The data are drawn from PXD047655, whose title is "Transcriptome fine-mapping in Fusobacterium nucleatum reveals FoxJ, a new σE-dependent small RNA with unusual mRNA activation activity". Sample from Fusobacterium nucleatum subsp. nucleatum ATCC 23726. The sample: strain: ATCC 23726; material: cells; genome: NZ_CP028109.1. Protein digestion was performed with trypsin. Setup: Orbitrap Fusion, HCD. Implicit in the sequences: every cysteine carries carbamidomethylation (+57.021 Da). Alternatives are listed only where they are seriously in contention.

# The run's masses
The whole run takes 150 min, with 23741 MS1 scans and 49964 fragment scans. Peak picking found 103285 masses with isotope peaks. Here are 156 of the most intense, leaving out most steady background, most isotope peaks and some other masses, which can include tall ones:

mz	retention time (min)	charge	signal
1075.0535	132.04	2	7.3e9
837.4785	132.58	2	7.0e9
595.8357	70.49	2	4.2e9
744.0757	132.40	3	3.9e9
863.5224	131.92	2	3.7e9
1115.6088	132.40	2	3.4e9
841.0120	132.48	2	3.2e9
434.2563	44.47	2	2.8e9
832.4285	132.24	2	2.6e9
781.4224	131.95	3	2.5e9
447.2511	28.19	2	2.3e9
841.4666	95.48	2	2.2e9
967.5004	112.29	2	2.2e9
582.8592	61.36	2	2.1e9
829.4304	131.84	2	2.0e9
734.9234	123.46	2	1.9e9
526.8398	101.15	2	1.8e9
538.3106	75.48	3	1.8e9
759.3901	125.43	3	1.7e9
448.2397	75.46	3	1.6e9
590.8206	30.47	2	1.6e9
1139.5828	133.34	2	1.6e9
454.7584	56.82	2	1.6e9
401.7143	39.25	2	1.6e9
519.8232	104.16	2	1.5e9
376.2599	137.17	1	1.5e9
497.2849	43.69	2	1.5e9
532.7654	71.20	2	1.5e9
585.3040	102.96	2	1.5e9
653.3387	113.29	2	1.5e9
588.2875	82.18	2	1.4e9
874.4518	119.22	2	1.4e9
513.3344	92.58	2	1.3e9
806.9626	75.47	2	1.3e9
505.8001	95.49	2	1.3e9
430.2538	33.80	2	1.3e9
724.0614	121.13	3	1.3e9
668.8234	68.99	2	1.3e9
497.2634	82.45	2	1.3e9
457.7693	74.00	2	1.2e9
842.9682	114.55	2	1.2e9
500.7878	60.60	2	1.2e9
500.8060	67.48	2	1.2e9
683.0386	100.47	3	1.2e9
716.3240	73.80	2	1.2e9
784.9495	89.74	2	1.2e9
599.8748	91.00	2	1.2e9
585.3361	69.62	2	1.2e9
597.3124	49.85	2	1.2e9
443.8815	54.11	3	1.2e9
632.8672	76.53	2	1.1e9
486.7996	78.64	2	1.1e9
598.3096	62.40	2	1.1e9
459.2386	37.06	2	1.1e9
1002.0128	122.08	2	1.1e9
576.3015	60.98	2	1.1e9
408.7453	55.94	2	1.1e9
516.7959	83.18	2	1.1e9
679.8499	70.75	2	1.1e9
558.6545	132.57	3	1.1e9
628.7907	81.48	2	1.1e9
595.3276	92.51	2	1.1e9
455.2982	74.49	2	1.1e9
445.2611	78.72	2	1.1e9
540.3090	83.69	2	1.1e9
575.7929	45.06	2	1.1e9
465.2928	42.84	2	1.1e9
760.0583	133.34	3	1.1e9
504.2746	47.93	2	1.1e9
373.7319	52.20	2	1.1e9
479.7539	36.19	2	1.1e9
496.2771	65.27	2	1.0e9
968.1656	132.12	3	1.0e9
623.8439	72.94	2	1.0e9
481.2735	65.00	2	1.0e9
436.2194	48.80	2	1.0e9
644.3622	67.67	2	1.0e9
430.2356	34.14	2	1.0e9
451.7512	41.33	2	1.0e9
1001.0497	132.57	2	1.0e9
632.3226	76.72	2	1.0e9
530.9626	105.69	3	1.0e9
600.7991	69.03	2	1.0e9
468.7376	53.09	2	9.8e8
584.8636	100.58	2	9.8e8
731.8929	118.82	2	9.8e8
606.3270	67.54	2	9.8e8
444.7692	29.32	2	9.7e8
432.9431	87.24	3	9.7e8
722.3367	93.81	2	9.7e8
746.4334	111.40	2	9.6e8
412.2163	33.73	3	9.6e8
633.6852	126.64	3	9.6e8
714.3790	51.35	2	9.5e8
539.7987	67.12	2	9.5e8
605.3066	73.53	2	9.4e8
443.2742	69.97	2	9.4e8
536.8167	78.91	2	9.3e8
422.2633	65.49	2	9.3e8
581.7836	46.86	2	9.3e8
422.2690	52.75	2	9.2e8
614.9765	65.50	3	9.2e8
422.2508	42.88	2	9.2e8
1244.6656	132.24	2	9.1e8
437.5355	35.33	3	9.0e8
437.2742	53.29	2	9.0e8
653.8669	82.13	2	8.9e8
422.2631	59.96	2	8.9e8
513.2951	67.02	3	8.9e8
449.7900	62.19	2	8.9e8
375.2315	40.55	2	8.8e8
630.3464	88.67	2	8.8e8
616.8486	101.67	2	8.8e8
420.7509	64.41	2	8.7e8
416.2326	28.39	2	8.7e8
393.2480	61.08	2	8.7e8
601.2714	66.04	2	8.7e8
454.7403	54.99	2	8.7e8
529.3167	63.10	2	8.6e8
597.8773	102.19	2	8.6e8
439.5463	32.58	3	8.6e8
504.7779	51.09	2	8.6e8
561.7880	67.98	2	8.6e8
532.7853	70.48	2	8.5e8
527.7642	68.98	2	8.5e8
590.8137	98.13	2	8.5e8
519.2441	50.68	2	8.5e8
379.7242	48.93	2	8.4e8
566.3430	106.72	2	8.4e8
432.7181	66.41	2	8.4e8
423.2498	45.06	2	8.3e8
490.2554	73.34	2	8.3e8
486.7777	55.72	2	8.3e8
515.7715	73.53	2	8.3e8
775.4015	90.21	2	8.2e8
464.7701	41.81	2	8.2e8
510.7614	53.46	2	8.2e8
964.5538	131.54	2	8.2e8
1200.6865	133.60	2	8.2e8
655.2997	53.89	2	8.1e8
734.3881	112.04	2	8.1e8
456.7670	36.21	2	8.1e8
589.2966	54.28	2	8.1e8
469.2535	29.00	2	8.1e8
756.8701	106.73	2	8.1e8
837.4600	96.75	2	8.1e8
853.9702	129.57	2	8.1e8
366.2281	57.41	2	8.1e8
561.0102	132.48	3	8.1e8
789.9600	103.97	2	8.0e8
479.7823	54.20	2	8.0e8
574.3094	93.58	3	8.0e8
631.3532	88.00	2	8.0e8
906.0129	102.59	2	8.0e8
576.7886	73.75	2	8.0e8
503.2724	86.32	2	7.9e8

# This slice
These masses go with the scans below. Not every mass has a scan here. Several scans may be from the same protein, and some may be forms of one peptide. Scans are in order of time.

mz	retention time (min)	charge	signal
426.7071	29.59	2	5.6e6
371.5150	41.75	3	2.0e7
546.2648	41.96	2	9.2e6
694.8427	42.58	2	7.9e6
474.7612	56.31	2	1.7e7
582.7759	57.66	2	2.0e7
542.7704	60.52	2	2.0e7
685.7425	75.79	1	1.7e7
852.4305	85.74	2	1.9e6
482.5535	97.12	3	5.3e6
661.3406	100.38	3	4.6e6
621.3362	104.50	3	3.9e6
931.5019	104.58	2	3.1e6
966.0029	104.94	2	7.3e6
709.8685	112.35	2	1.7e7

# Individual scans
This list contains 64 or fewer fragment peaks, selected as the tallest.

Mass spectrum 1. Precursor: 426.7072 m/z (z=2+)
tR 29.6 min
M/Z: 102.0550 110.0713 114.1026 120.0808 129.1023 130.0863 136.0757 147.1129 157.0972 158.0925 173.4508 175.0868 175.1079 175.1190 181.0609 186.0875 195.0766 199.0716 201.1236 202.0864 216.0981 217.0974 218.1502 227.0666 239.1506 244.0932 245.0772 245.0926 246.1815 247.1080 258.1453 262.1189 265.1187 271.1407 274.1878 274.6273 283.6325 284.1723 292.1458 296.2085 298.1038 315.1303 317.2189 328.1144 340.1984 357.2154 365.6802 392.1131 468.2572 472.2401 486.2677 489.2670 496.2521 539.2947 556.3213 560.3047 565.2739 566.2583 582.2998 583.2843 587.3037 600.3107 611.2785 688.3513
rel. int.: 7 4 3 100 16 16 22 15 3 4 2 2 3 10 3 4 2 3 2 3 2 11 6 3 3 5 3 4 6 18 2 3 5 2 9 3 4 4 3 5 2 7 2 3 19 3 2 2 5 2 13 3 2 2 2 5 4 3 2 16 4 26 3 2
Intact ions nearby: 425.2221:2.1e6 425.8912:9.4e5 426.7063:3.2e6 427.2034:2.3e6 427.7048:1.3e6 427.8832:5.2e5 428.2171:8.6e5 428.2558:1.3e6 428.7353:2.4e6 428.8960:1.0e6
Ion assignments: 147.1129 is y1 +K, 246.1815 is y2 +V, 489.2670 is y4 +NE, 560.3047 is y5 +A, 129.1023 is y1-18, 130.0863 is y1-17, 357.2154 is y3-18, 472.2401 is y4-17, 102.0550 is a1, 265.1187 is a2, 136.0757 is Imm-Y
Putative peptide: EYANEVK
Posterior probability: 80%
Protein: site-specific DNA-methyltransferase (adenine-specific) (HMPREF0397_1331, D5RDP6), if the peptide is right

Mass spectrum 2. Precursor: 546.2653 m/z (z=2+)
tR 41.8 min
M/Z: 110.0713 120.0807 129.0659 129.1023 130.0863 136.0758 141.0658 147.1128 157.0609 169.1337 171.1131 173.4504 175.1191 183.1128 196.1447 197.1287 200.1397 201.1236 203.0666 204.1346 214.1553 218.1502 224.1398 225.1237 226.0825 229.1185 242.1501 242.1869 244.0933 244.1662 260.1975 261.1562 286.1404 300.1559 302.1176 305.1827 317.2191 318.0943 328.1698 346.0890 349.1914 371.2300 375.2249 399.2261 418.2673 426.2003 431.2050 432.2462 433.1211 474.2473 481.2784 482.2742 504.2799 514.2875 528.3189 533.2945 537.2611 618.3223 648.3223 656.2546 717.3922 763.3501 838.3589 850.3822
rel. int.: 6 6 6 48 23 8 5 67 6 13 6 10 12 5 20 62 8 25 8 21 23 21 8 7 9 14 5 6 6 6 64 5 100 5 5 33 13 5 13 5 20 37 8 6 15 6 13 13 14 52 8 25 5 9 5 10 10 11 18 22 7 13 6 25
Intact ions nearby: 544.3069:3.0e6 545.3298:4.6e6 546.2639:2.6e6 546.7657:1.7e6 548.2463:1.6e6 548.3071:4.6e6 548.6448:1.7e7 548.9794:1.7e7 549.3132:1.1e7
Ion assignments: 147.1128 is y1 +K, 218.1502 is y2 +A, 305.1827 is y3 +S, 418.2673 is y4 +I, 533.2945 is y5 +D, 648.3223 is y6 +D, 763.3501 is y7 +D, 850.3822 is y8 +S, 242.1501 is b2 +QL, 129.1023 is y1-18, 130.0863 is y1-17, 200.1397 is y2-18, 201.1236 is y2-17, 224.1398 is b2-18, 225.1237 is b2-17, 426.2003 is b4-18, 656.2546 is b6-18, 214.1553 is a2, 537.2611 is prec-18^2+, 318.0943 is int SDD, 346.0890 is int DDD, 433.1211 is int SDDD
Putative peptide: QLSDDDISAK
Posterior probability: 99%
Protein: site-specific DNA-methyltransferase (adenine-specific) (HMPREF0397_1331, D5RDP6)

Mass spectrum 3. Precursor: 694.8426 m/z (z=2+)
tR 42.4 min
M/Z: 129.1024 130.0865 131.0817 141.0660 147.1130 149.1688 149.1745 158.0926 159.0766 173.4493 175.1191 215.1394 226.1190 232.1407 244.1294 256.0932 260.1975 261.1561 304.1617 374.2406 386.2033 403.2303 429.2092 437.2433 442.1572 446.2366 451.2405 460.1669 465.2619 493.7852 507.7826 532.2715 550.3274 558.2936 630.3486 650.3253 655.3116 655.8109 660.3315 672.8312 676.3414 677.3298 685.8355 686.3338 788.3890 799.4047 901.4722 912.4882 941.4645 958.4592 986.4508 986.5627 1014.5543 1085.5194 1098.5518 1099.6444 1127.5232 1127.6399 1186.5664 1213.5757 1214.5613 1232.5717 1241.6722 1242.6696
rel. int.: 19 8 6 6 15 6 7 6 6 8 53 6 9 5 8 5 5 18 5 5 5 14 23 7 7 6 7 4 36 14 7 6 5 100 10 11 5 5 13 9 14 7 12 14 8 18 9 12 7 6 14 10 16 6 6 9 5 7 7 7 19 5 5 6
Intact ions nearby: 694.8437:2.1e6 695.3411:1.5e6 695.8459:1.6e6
Ion assignments: 175.1191 is y1 +R, 304.1617 is y2 +E, 403.2303 is y3 +V, 532.2715 is y4 +E, 660.3315 is y5 +Q, 465.2619 is y7^2+ +IR, 558.2936 is y9^2+ +GE, 159.0766 is b2 +GT, 460.1669 is b5 +DGE, 429.2092 is b8^2+ +IRQ, 986.4508 is b9 +E, 1085.5194 is b10 +V, 1214.5613 is b11 +E, 158.0926 is y1-17, 386.2033 is y3-17, 799.4047 is y6-17, 912.4882 is y7-17, 1098.5518 is y9-17, 1213.5757 is y10-17, 141.0660 is b2-18, 256.0932 is b3-18, 442.1572 is b5-18, 131.0817 is a2, 958.4592 is a9, 1186.5664 is a11, 685.8355 is prec-18^2+, 686.3338 is prec-17^2+
Putative peptide: GTDGEIRQEVER
Posterior probability: 99%
Protein: site-specific DNA-methyltransferase (adenine-specific) (HMPREF0397_1331, D5RDP6)

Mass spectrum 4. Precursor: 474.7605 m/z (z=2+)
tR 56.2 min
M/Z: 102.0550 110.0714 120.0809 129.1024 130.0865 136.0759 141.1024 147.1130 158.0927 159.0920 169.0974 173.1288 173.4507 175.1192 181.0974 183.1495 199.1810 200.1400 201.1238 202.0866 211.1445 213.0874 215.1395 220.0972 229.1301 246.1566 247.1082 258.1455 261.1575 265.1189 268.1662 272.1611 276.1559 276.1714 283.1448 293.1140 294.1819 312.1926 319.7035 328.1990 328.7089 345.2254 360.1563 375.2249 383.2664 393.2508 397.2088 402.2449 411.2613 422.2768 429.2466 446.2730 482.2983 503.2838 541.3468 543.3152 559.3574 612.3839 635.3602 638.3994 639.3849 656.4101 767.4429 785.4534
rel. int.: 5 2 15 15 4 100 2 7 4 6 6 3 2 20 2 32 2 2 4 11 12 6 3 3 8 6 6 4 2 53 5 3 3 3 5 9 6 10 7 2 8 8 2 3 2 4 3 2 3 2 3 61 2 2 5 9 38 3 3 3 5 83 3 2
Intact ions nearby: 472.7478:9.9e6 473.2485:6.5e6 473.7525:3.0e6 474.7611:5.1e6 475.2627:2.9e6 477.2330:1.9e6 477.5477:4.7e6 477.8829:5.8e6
Ion assignments: 175.1192 is y1 +R, 246.1566 is y2 +A, 345.2254 is y3 +V, 446.2730 is y4 +T, 559.3574 is y5 +L, 656.4101 is y6 +P, 328.7089 is y6^2+, 785.4534 is y7 +E, 293.1140 is b2 +YE, 158.0927 is y1-17, 229.1301 is y2-17, 328.1990 is y3-17, 429.2466 is y4-17, 541.3468 is y5-18, 638.3994 is y6-18, 639.3849 is y6-17, 319.7035 is y6-18^2+, 767.4429 is y7-18, 265.1189 is a2, 173.1288 is int TV-28, 183.1495 is int PL-28, 201.1238 is int TV, 211.1445 is int PL, 215.1395 is int LT, 272.1611 is int TVA, 294.1819 is int PLT-18, 312.1926 is int PLT, 411.2613 is int PLTV, 482.2983 is int PLTVA, 102.0550 is Imm-E, 136.0759 is Imm-Y
Putative peptide: YEPLTVAR
Posterior probability: 99%
Protein: site-specific DNA-methyltransferase (adenine-specific) (HMPREF0397_1331, D5RDP6)

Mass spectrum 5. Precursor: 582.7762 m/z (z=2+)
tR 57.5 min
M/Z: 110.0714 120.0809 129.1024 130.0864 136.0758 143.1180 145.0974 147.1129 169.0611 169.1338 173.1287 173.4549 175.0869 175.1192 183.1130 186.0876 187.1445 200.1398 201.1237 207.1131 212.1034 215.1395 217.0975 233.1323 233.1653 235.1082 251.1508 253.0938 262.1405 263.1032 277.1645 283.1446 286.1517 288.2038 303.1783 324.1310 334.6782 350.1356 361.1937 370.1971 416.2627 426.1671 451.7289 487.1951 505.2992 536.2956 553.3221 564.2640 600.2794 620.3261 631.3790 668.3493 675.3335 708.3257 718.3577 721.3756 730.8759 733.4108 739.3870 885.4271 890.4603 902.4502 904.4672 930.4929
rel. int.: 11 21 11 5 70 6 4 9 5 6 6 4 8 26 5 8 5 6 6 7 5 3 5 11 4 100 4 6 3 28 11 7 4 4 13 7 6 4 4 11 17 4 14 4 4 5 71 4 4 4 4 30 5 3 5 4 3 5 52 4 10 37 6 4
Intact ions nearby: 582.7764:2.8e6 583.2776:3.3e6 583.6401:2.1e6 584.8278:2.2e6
Ion assignments: 175.1192 is y1 +R, 303.1783 is y2 +Q, 416.2627 is y3 +L, 553.3221 is y4 +H, 277.1645 is y4^2+, 668.3493 is y5 +D, 334.6782 is y5^2+, 739.3870 is y6 +A, 370.1971 is y6^2+, 902.4502 is y7 +Y, 451.7289 is y7^2+, 263.1032 is b2 +DF, 426.1671 is b3 +Y, 286.1517 is y2-17, 536.2956 is y4-17, 721.3756 is y6-18, 361.1937 is y6-18^2+, 885.4271 is y7-17, 235.1082 is a2, 251.1508 is int HL, 253.0938 is int DH, 324.1310 is int ADH, 350.1356 is int YAD, 487.1951 is int YADH, 110.0714 is Imm-H, 120.0809 is Imm-F, 136.0758 is Imm-Y
Putative peptide: DFYADHLQR
Posterior probability: 99%
Protein: site-specific DNA-methyltransferase (adenine-specific) (HMPREF0397_1331, D5RDP6)

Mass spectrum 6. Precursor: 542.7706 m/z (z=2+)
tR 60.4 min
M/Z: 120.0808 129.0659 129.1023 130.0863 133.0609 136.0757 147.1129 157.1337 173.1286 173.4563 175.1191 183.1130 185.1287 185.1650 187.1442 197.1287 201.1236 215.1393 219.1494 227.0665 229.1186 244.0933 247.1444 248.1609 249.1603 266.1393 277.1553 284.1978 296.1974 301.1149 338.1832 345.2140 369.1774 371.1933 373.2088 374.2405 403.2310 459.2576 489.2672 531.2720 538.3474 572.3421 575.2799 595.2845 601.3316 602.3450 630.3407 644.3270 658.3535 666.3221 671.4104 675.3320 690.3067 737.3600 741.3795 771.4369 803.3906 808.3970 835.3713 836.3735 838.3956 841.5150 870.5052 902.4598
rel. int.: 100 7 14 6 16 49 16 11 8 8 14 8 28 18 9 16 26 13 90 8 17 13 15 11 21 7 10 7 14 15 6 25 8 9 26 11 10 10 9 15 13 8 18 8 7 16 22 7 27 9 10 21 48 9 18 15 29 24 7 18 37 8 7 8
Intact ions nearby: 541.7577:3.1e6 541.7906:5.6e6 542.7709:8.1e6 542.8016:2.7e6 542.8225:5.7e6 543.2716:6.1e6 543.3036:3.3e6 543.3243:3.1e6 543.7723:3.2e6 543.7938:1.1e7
Ion assignments: 147.1129 is y1 +K, 374.2405 is y3 +NL, 489.2672 is y4 +D, 675.3320 is y6 +GE, 838.3956 is y7 +Y, 247.1444 is b2 +FV, 129.1023 is y1-18, 130.0863 is y1-17, 219.1494 is a2, 120.0808 is Imm-F, 136.0757 is Imm-Y
Putative peptide: FVYGEDNLK
Posterior probability: 99%
Protein: site-specific DNA-methyltransferase (adenine-specific) (HMPREF0397_1331, D5RDP6)

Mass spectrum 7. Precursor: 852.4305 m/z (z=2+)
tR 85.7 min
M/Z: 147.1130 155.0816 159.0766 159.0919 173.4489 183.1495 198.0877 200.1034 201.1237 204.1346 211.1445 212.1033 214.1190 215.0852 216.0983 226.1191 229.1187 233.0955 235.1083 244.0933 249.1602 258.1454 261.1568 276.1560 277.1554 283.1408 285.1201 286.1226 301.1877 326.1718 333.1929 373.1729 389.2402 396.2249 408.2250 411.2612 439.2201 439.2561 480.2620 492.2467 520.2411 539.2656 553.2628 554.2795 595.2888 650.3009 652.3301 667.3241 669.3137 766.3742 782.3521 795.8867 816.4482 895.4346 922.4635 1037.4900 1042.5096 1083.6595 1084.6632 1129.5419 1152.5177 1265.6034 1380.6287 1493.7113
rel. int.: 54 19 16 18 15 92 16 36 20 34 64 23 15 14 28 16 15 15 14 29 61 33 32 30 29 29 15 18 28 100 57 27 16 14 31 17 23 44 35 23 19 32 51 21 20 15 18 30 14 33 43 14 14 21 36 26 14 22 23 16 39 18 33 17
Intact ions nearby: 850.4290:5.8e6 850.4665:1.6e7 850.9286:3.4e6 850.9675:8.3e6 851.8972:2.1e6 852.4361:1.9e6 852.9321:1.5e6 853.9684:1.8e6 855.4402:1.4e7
Ion assignments: 147.1130 is y1 +K, 276.1560 is y2 +E, 439.2201 is y3 +Y, 553.2628 is y4 +N, 652.3301 is y5 +V, 766.3742 is y6 +N, 922.4635 is y8 +GV, 1037.4900 is y9 +D, 1152.5177 is y10 +D, 1265.6034 is y11 +L, 1380.6287 is y12 +D, 1493.7113 is y13 +L, 795.8867 is y14^2+ +P, 211.1445 is b2 +IP, 439.2561 is b4 +LD, 258.1454 is y2-18, 183.1495 is a2, 411.2612 is a4, 326.1718 is int PLD, 554.2795 is int PLDLD, 669.3137 is int PLDLDD
Putative peptide: IPLDLDDGVNVNYEK
Posterior probability: 99%
Protein: site-specific DNA-methyltransferase (adenine-specific) (HMPREF0397_1331, D5RDP6)

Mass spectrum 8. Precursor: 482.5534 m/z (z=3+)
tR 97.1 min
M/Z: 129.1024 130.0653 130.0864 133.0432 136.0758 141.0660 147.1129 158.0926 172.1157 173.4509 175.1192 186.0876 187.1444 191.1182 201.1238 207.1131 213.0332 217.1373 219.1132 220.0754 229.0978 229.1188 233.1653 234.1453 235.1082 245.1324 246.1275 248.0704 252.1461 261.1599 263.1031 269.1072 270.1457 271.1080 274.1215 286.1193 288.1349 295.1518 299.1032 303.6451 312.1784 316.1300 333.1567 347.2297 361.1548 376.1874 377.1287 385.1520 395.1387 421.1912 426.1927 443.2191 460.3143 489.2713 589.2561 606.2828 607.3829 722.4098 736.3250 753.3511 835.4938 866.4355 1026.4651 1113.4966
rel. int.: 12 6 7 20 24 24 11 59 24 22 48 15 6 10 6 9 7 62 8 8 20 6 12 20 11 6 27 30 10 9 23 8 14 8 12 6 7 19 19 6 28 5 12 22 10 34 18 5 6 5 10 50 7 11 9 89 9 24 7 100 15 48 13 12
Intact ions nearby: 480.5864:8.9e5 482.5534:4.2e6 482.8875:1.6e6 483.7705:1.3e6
Ion assignments: 175.1192 is y1 +R, 312.1784 is y2 +H, 443.2191 is y3 +M, 606.2828 is y4 +Y, 303.6451 is y4^2+, 753.3511 is y5 +F, 866.4355 is y6 +L, 1026.4651 is y7 +C, 1113.4966 is y8 +S, 186.0876 is b2 +NA, 333.1567 is b3 +F, 295.1518 is y2-17, 426.1927 is y3-17, 589.2561 is y4-17, 736.3250 is y5-17, 316.1300 is b3-17, 158.0926 is a2, 191.1182 is int AF-28, 207.1131 is int FS-28, 219.1132 is int AF, 220.0754 is int SC-28, 233.1653 is int LF-28, 235.1082 is int FS, 246.1275 is int CL-28, 248.0704 is int SC, 261.1599 is int LF, 269.1072 is int MH, 274.1215 is int CL, 361.1548 is int SCL, 377.1287 is int FSC-18, 395.1387 is int FSC, 421.1912 is int CLF, 133.0432 is Imm-C(cam), 136.0758 is Imm-Y
Putative peptide: NAFSCLFYMHR
Posterior probability: 99%
Protein: site-specific DNA-methyltransferase (adenine-specific) (HMPREF0397_1331, D5RDP6)

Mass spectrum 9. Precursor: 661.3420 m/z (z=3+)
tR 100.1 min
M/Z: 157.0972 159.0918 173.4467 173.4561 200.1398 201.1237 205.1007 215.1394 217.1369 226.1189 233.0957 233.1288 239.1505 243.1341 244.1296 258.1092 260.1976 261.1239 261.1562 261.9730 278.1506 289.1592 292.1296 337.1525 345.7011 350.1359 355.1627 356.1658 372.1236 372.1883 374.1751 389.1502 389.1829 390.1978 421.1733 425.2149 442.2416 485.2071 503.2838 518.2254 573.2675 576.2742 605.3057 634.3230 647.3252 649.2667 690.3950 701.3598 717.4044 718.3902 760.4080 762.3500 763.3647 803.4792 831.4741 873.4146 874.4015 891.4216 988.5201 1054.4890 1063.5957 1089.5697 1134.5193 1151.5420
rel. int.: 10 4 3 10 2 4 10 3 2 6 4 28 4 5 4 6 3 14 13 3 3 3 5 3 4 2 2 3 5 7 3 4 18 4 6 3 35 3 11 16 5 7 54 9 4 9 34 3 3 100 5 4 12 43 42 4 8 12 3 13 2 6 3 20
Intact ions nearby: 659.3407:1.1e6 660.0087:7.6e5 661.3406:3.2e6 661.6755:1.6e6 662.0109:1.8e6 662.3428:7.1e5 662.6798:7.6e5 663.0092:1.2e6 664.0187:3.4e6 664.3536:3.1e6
Ion assignments: 261.1562 is y2 +NK, 390.1978 is y3 +E, 503.2838 is y4 +L, 634.3230 is y5 +M, 763.3647 is y6 +E, 891.4216 is y7 +Q, 1054.4890 is y8 +Y, 1151.5420 is y9 +P, 576.2742 is y9^2+, 442.2416 is b4, 605.3057 is b5 +Y, 718.3902 is b6 +L, 831.4741 is b7 +I, 244.1296 is y2-17, 372.1883 is y3-18, 873.4146 is y7-18, 874.4015 is y7-17, 1134.5193 is y9-17, 239.1505 is b2-17, 425.2149 is b4-17, 701.3598 is b6-17, 690.3950 is a6, 803.4792 is a7, 215.1394 is int LE-28, 233.1288 is int PY-28, 243.1341 is int LE, 258.1092 is int QE, 261.1239 is int PY, 292.1296 is int YQ, 350.1359 is int ADY, 356.1658 is int EML-18, 374.1751 is int EML, 389.1502 is int QEM, 389.1829 is int PYQ, 421.1733 is int YQE, 518.2254 is int PYQE, 649.2667 is int PYQEM, 762.3500 is int PYQEML
Putative peptide: VRADYLIPYQEMLENK
Posterior probability: 99%
Protein: site-specific DNA-methyltransferase (adenine-specific) (HMPREF0397_1331, D5RDP6)

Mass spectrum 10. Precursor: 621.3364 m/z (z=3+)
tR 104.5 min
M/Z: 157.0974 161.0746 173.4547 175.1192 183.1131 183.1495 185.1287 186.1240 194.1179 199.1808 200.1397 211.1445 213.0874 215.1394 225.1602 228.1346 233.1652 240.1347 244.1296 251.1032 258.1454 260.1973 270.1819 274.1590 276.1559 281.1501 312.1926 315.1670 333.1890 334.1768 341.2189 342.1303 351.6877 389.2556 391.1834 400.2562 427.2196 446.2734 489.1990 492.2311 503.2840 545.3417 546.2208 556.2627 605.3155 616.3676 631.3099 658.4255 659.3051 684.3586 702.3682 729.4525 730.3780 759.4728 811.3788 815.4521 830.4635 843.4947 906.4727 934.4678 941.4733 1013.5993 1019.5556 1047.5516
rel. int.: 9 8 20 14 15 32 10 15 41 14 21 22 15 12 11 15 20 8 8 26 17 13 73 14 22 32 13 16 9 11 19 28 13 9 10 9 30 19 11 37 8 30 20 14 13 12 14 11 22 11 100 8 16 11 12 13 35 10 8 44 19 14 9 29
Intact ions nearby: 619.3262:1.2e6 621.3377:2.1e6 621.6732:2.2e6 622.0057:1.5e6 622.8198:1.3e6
Ion assignments: 276.1559 is y2 +EK, 391.1834 is y3 +D, 492.2311 is y4 +T, 605.3155 is y5 +I, 702.3682 is y6 +P, 351.6877 is y6^2+, 815.4521 is y7 +I, 389.2556 is b3 +KFL, 730.3780 is b6 +PDE, 934.4678 is b8 +FG, 1047.5516 is b9 +I, 258.1454 is y2-18, 684.3586 is y6-18, 186.1240 is b3-18^2+, 906.4727 is a8, 1019.5556 is a9, 312.1926 is int PIT, 342.1303 is int PDE, 427.2196 is int PITD, 489.1990 is int PDEF, 546.2208 is int PDEFG, 556.2627 is int PITDE, 659.3051 is int PDEFGI
Putative peptide: KFLPDEFGIIPITDEK
Posterior probability: 99%
Protein: site-specific DNA-methyltransferase (adenine-specific) (HMPREF0397_1331, D5RDP6)
Apparently also in the isolation window: QVGLNILNELK (2+, m/z 620.87): 228.1346 is b2, 260.1973 is y2, 503.2840 is y4, 616.3676 is y5, 729.4525 is y6, 843.4947 is y7, 1013.5993 is y9

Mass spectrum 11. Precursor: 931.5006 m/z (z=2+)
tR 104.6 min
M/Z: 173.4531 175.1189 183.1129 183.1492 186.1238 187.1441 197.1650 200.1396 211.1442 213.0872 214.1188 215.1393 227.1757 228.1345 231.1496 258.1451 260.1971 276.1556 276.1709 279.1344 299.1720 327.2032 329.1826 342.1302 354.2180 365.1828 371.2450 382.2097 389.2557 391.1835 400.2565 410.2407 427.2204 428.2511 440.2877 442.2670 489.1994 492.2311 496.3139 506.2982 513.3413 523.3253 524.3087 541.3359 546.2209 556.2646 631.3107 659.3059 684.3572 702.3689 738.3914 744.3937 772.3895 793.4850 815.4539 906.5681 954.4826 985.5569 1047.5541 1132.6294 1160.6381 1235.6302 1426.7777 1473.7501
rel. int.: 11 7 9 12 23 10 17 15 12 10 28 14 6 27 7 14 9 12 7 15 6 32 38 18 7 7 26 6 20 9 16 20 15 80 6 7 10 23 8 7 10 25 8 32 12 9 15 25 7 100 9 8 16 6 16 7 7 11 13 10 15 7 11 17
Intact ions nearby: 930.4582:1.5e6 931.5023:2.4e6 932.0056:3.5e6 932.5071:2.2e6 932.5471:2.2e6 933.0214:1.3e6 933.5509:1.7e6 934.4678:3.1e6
Same neutral mass as scan 10, at another charge and at about the same time. Recurring here: that scan's b3, b9, y2, y3, y4, y6 and y7.
Ion assignments: 276.1556 is y2 +EK, 391.1835 is y3 +D, 492.2311 is y4 +T, 702.3689 is y6 +PI, 815.4539 is y7 +I, 985.5569 is y9 +GI, 1132.6294 is y10 +F, 1473.7501 is y13 +PDE, 276.1709 is b2 +KF, 389.2557 is b3 +L, 1047.5541 is b9, 1160.6381 is b10 +I, 258.1451 is y2-18, 684.3572 is y6-18, 371.2450 is b3-18, 342.1302 is int PDE, 427.2204 is int PITD, 489.1994 is int PDEF, 546.2209 is int PDEFG, 556.2646 is int PITDE, 659.3059 is int PDEFGI
Putative peptide: KFLPDEFGIIPITDEK
Posterior probability: 99%
Protein: site-specific DNA-methyltransferase (adenine-specific) (HMPREF0397_1331, D5RDP6)

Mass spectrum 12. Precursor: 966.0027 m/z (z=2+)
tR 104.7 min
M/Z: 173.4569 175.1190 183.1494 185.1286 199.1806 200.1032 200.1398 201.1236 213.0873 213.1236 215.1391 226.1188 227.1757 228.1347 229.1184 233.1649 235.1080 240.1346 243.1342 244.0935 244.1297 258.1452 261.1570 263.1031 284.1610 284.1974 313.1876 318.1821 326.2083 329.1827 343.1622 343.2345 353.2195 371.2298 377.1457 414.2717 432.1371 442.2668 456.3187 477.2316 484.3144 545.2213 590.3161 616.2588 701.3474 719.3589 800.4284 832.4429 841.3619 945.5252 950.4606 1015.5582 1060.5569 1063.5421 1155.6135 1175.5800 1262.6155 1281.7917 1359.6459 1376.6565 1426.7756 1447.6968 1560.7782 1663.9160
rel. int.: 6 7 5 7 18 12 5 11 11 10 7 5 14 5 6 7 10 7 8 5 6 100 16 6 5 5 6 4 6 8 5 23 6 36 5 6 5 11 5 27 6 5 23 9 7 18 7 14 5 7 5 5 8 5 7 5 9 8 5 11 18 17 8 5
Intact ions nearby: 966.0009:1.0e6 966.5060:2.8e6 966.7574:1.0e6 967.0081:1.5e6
Ion assignments: 261.1570 is y2 +NK, 477.2316 is y4 +SE, 590.3161 is y5 +L, 719.3589 is y6 +E, 832.4429 is y7 +L, 945.5252 is y8 +I, 1060.5569 is y9 +D, 1175.5800 is y10 +D, 1262.6155 is y11 +S, 1376.6565 is y12 +N, 1447.6968 is y13 +A, 1560.7782 is y14 +I, 258.1452 is b3 +SGL, 371.2298 is b4 +I, 484.3144 is b5 +I, 244.1297 is y2-17, 701.3474 is y6-18, 240.1346 is b3-18, 353.2195 is b4-18, 343.2345 is a4, 456.3187 is a5, 185.1286 is int IA, 199.1806 is int LI-28, 201.1236 is int LS, 215.1391 is int LE-28, 227.1757 is int LI, 229.1184 is int DI, 243.1342 is int LE, 244.0935 is int EN, 284.1974 is int GLI, 432.1371 is int NSDD
Putative peptide: SGLIIANSDDILELSENK
Posterior probability: 99%
Protein: site-specific DNA-methyltransferase (adenine-specific) (HMPREF0397_1331, D5RDP6)

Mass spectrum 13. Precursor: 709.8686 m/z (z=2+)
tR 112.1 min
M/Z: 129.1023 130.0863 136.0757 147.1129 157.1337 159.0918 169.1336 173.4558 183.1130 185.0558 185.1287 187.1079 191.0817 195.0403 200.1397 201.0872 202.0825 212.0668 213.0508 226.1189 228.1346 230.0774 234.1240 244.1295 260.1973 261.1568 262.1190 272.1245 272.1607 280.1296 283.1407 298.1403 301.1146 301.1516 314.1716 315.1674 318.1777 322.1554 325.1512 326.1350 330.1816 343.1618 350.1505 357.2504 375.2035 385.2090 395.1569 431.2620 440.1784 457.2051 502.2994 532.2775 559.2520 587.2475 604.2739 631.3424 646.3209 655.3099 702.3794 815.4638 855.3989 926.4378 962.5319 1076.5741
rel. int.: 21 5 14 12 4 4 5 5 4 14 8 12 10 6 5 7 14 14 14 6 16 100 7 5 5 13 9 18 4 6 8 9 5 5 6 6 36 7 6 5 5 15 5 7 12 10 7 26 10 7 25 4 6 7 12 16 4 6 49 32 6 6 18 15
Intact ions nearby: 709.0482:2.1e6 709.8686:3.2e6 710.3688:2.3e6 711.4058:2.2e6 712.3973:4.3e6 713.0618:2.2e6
Ion assignments: 147.1129 is y1 +K, 261.1568 is y2 +N, 318.1777 is y3 +G, 431.2620 is y4 +L, 502.2994 is y5 +A, 631.3424 is y6 +E, 702.3794 is y7 +A, 815.4638 is y8 +I, 962.5319 is y9 +F, 1076.5741 is y10 +N, 230.0774 is b2 +DN, 343.1618 is b3 +L, 457.2051 is b4 +N, 604.2739 is b5 +F, 129.1023 is y1-18, 130.0863 is y1-17, 244.1295 is y2-17, 301.1516 is y3-17, 212.0668 is b2-18, 213.0508 is b2-17, 325.1512 is b3-18, 326.1350 is b3-17, 440.1784 is b4-17, 587.2475 is b5-17, 202.0825 is a2, 315.1674 is a3, 157.1337 is int IA-28, 185.1287 is int IA, 200.1397 is int NL-28, 201.0872 is int AE, 228.1346 is int NL, 234.1240 is int NF-28, 262.1190 is int NF, 272.1245 is int AEA, 314.1716 is int IAE, 375.2035 is int LNF, 385.2090 is int IAEA
Putative peptide: DNLNFIAEALGNK
Posterior probability: 99%
Protein: site-specific DNA-methyltransferase (adenine-specific) (HMPREF0397_1331, D5RDP6)

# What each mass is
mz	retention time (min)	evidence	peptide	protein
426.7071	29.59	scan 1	EYANEVK (uncertain)	site-specific DNA-methyltransferase (adenine-specific) (D5RDP6), if the peptide is right
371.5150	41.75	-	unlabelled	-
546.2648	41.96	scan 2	QLSDDDISAK	site-specific DNA-methyltransferase (adenine-specific) (D5RDP6)
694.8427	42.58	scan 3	GTDGEIRQEVER	site-specific DNA-methyltransferase (adenine-specific) (D5RDP6)
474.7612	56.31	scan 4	YEPLTVAR	site-specific DNA-methyltransferase (adenine-specific) (D5RDP6)
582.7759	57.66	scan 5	DFYADHLQR	site-specific DNA-methyltransferase (adenine-specific) (D5RDP6)
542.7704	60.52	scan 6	FVYGEDNLK	site-specific DNA-methyltransferase (adenine-specific) (D5RDP6)
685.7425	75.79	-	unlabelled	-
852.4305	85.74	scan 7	IPLDLDDGVNVNYEK	site-specific DNA-methyltransferase (adenine-specific) (D5RDP6)
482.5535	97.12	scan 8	NAFSCLFYMHR	site-specific DNA-methyltransferase (adenine-specific) (D5RDP6)
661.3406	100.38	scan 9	VRADYLIPYQEMLENK	site-specific DNA-methyltransferase (adenine-specific) (D5RDP6)
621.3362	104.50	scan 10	KFLPDEFGIIPITDEK	site-specific DNA-methyltransferase (adenine-specific) (D5RDP6)
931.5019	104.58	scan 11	KFLPDEFGIIPITDEK	site-specific DNA-methyltransferase (adenine-specific) (D5RDP6)
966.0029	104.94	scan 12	SGLIIANSDDILELSENK	site-specific DNA-methyltransferase (adenine-specific) (D5RDP6)
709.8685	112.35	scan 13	DNLNFIAEALGNK	site-specific DNA-methyltransferase (adenine-specific) (D5RDP6)

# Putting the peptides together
- Scans 2, 3, 4, 5, 6, 7, 8, 9, 10, 11, 12 and 13: 11 peptides of site-specific DNA-methyltransferase (adenine-specific) (HMPREF0397_1331, D5RDP6). These scans cover residues 983-1000, 1005-1032, 1048-1069, 1085-1093, 1109-1143, 1150-1159 and 1193-1207 of its 1215 residues. Scan 1 may belong here too.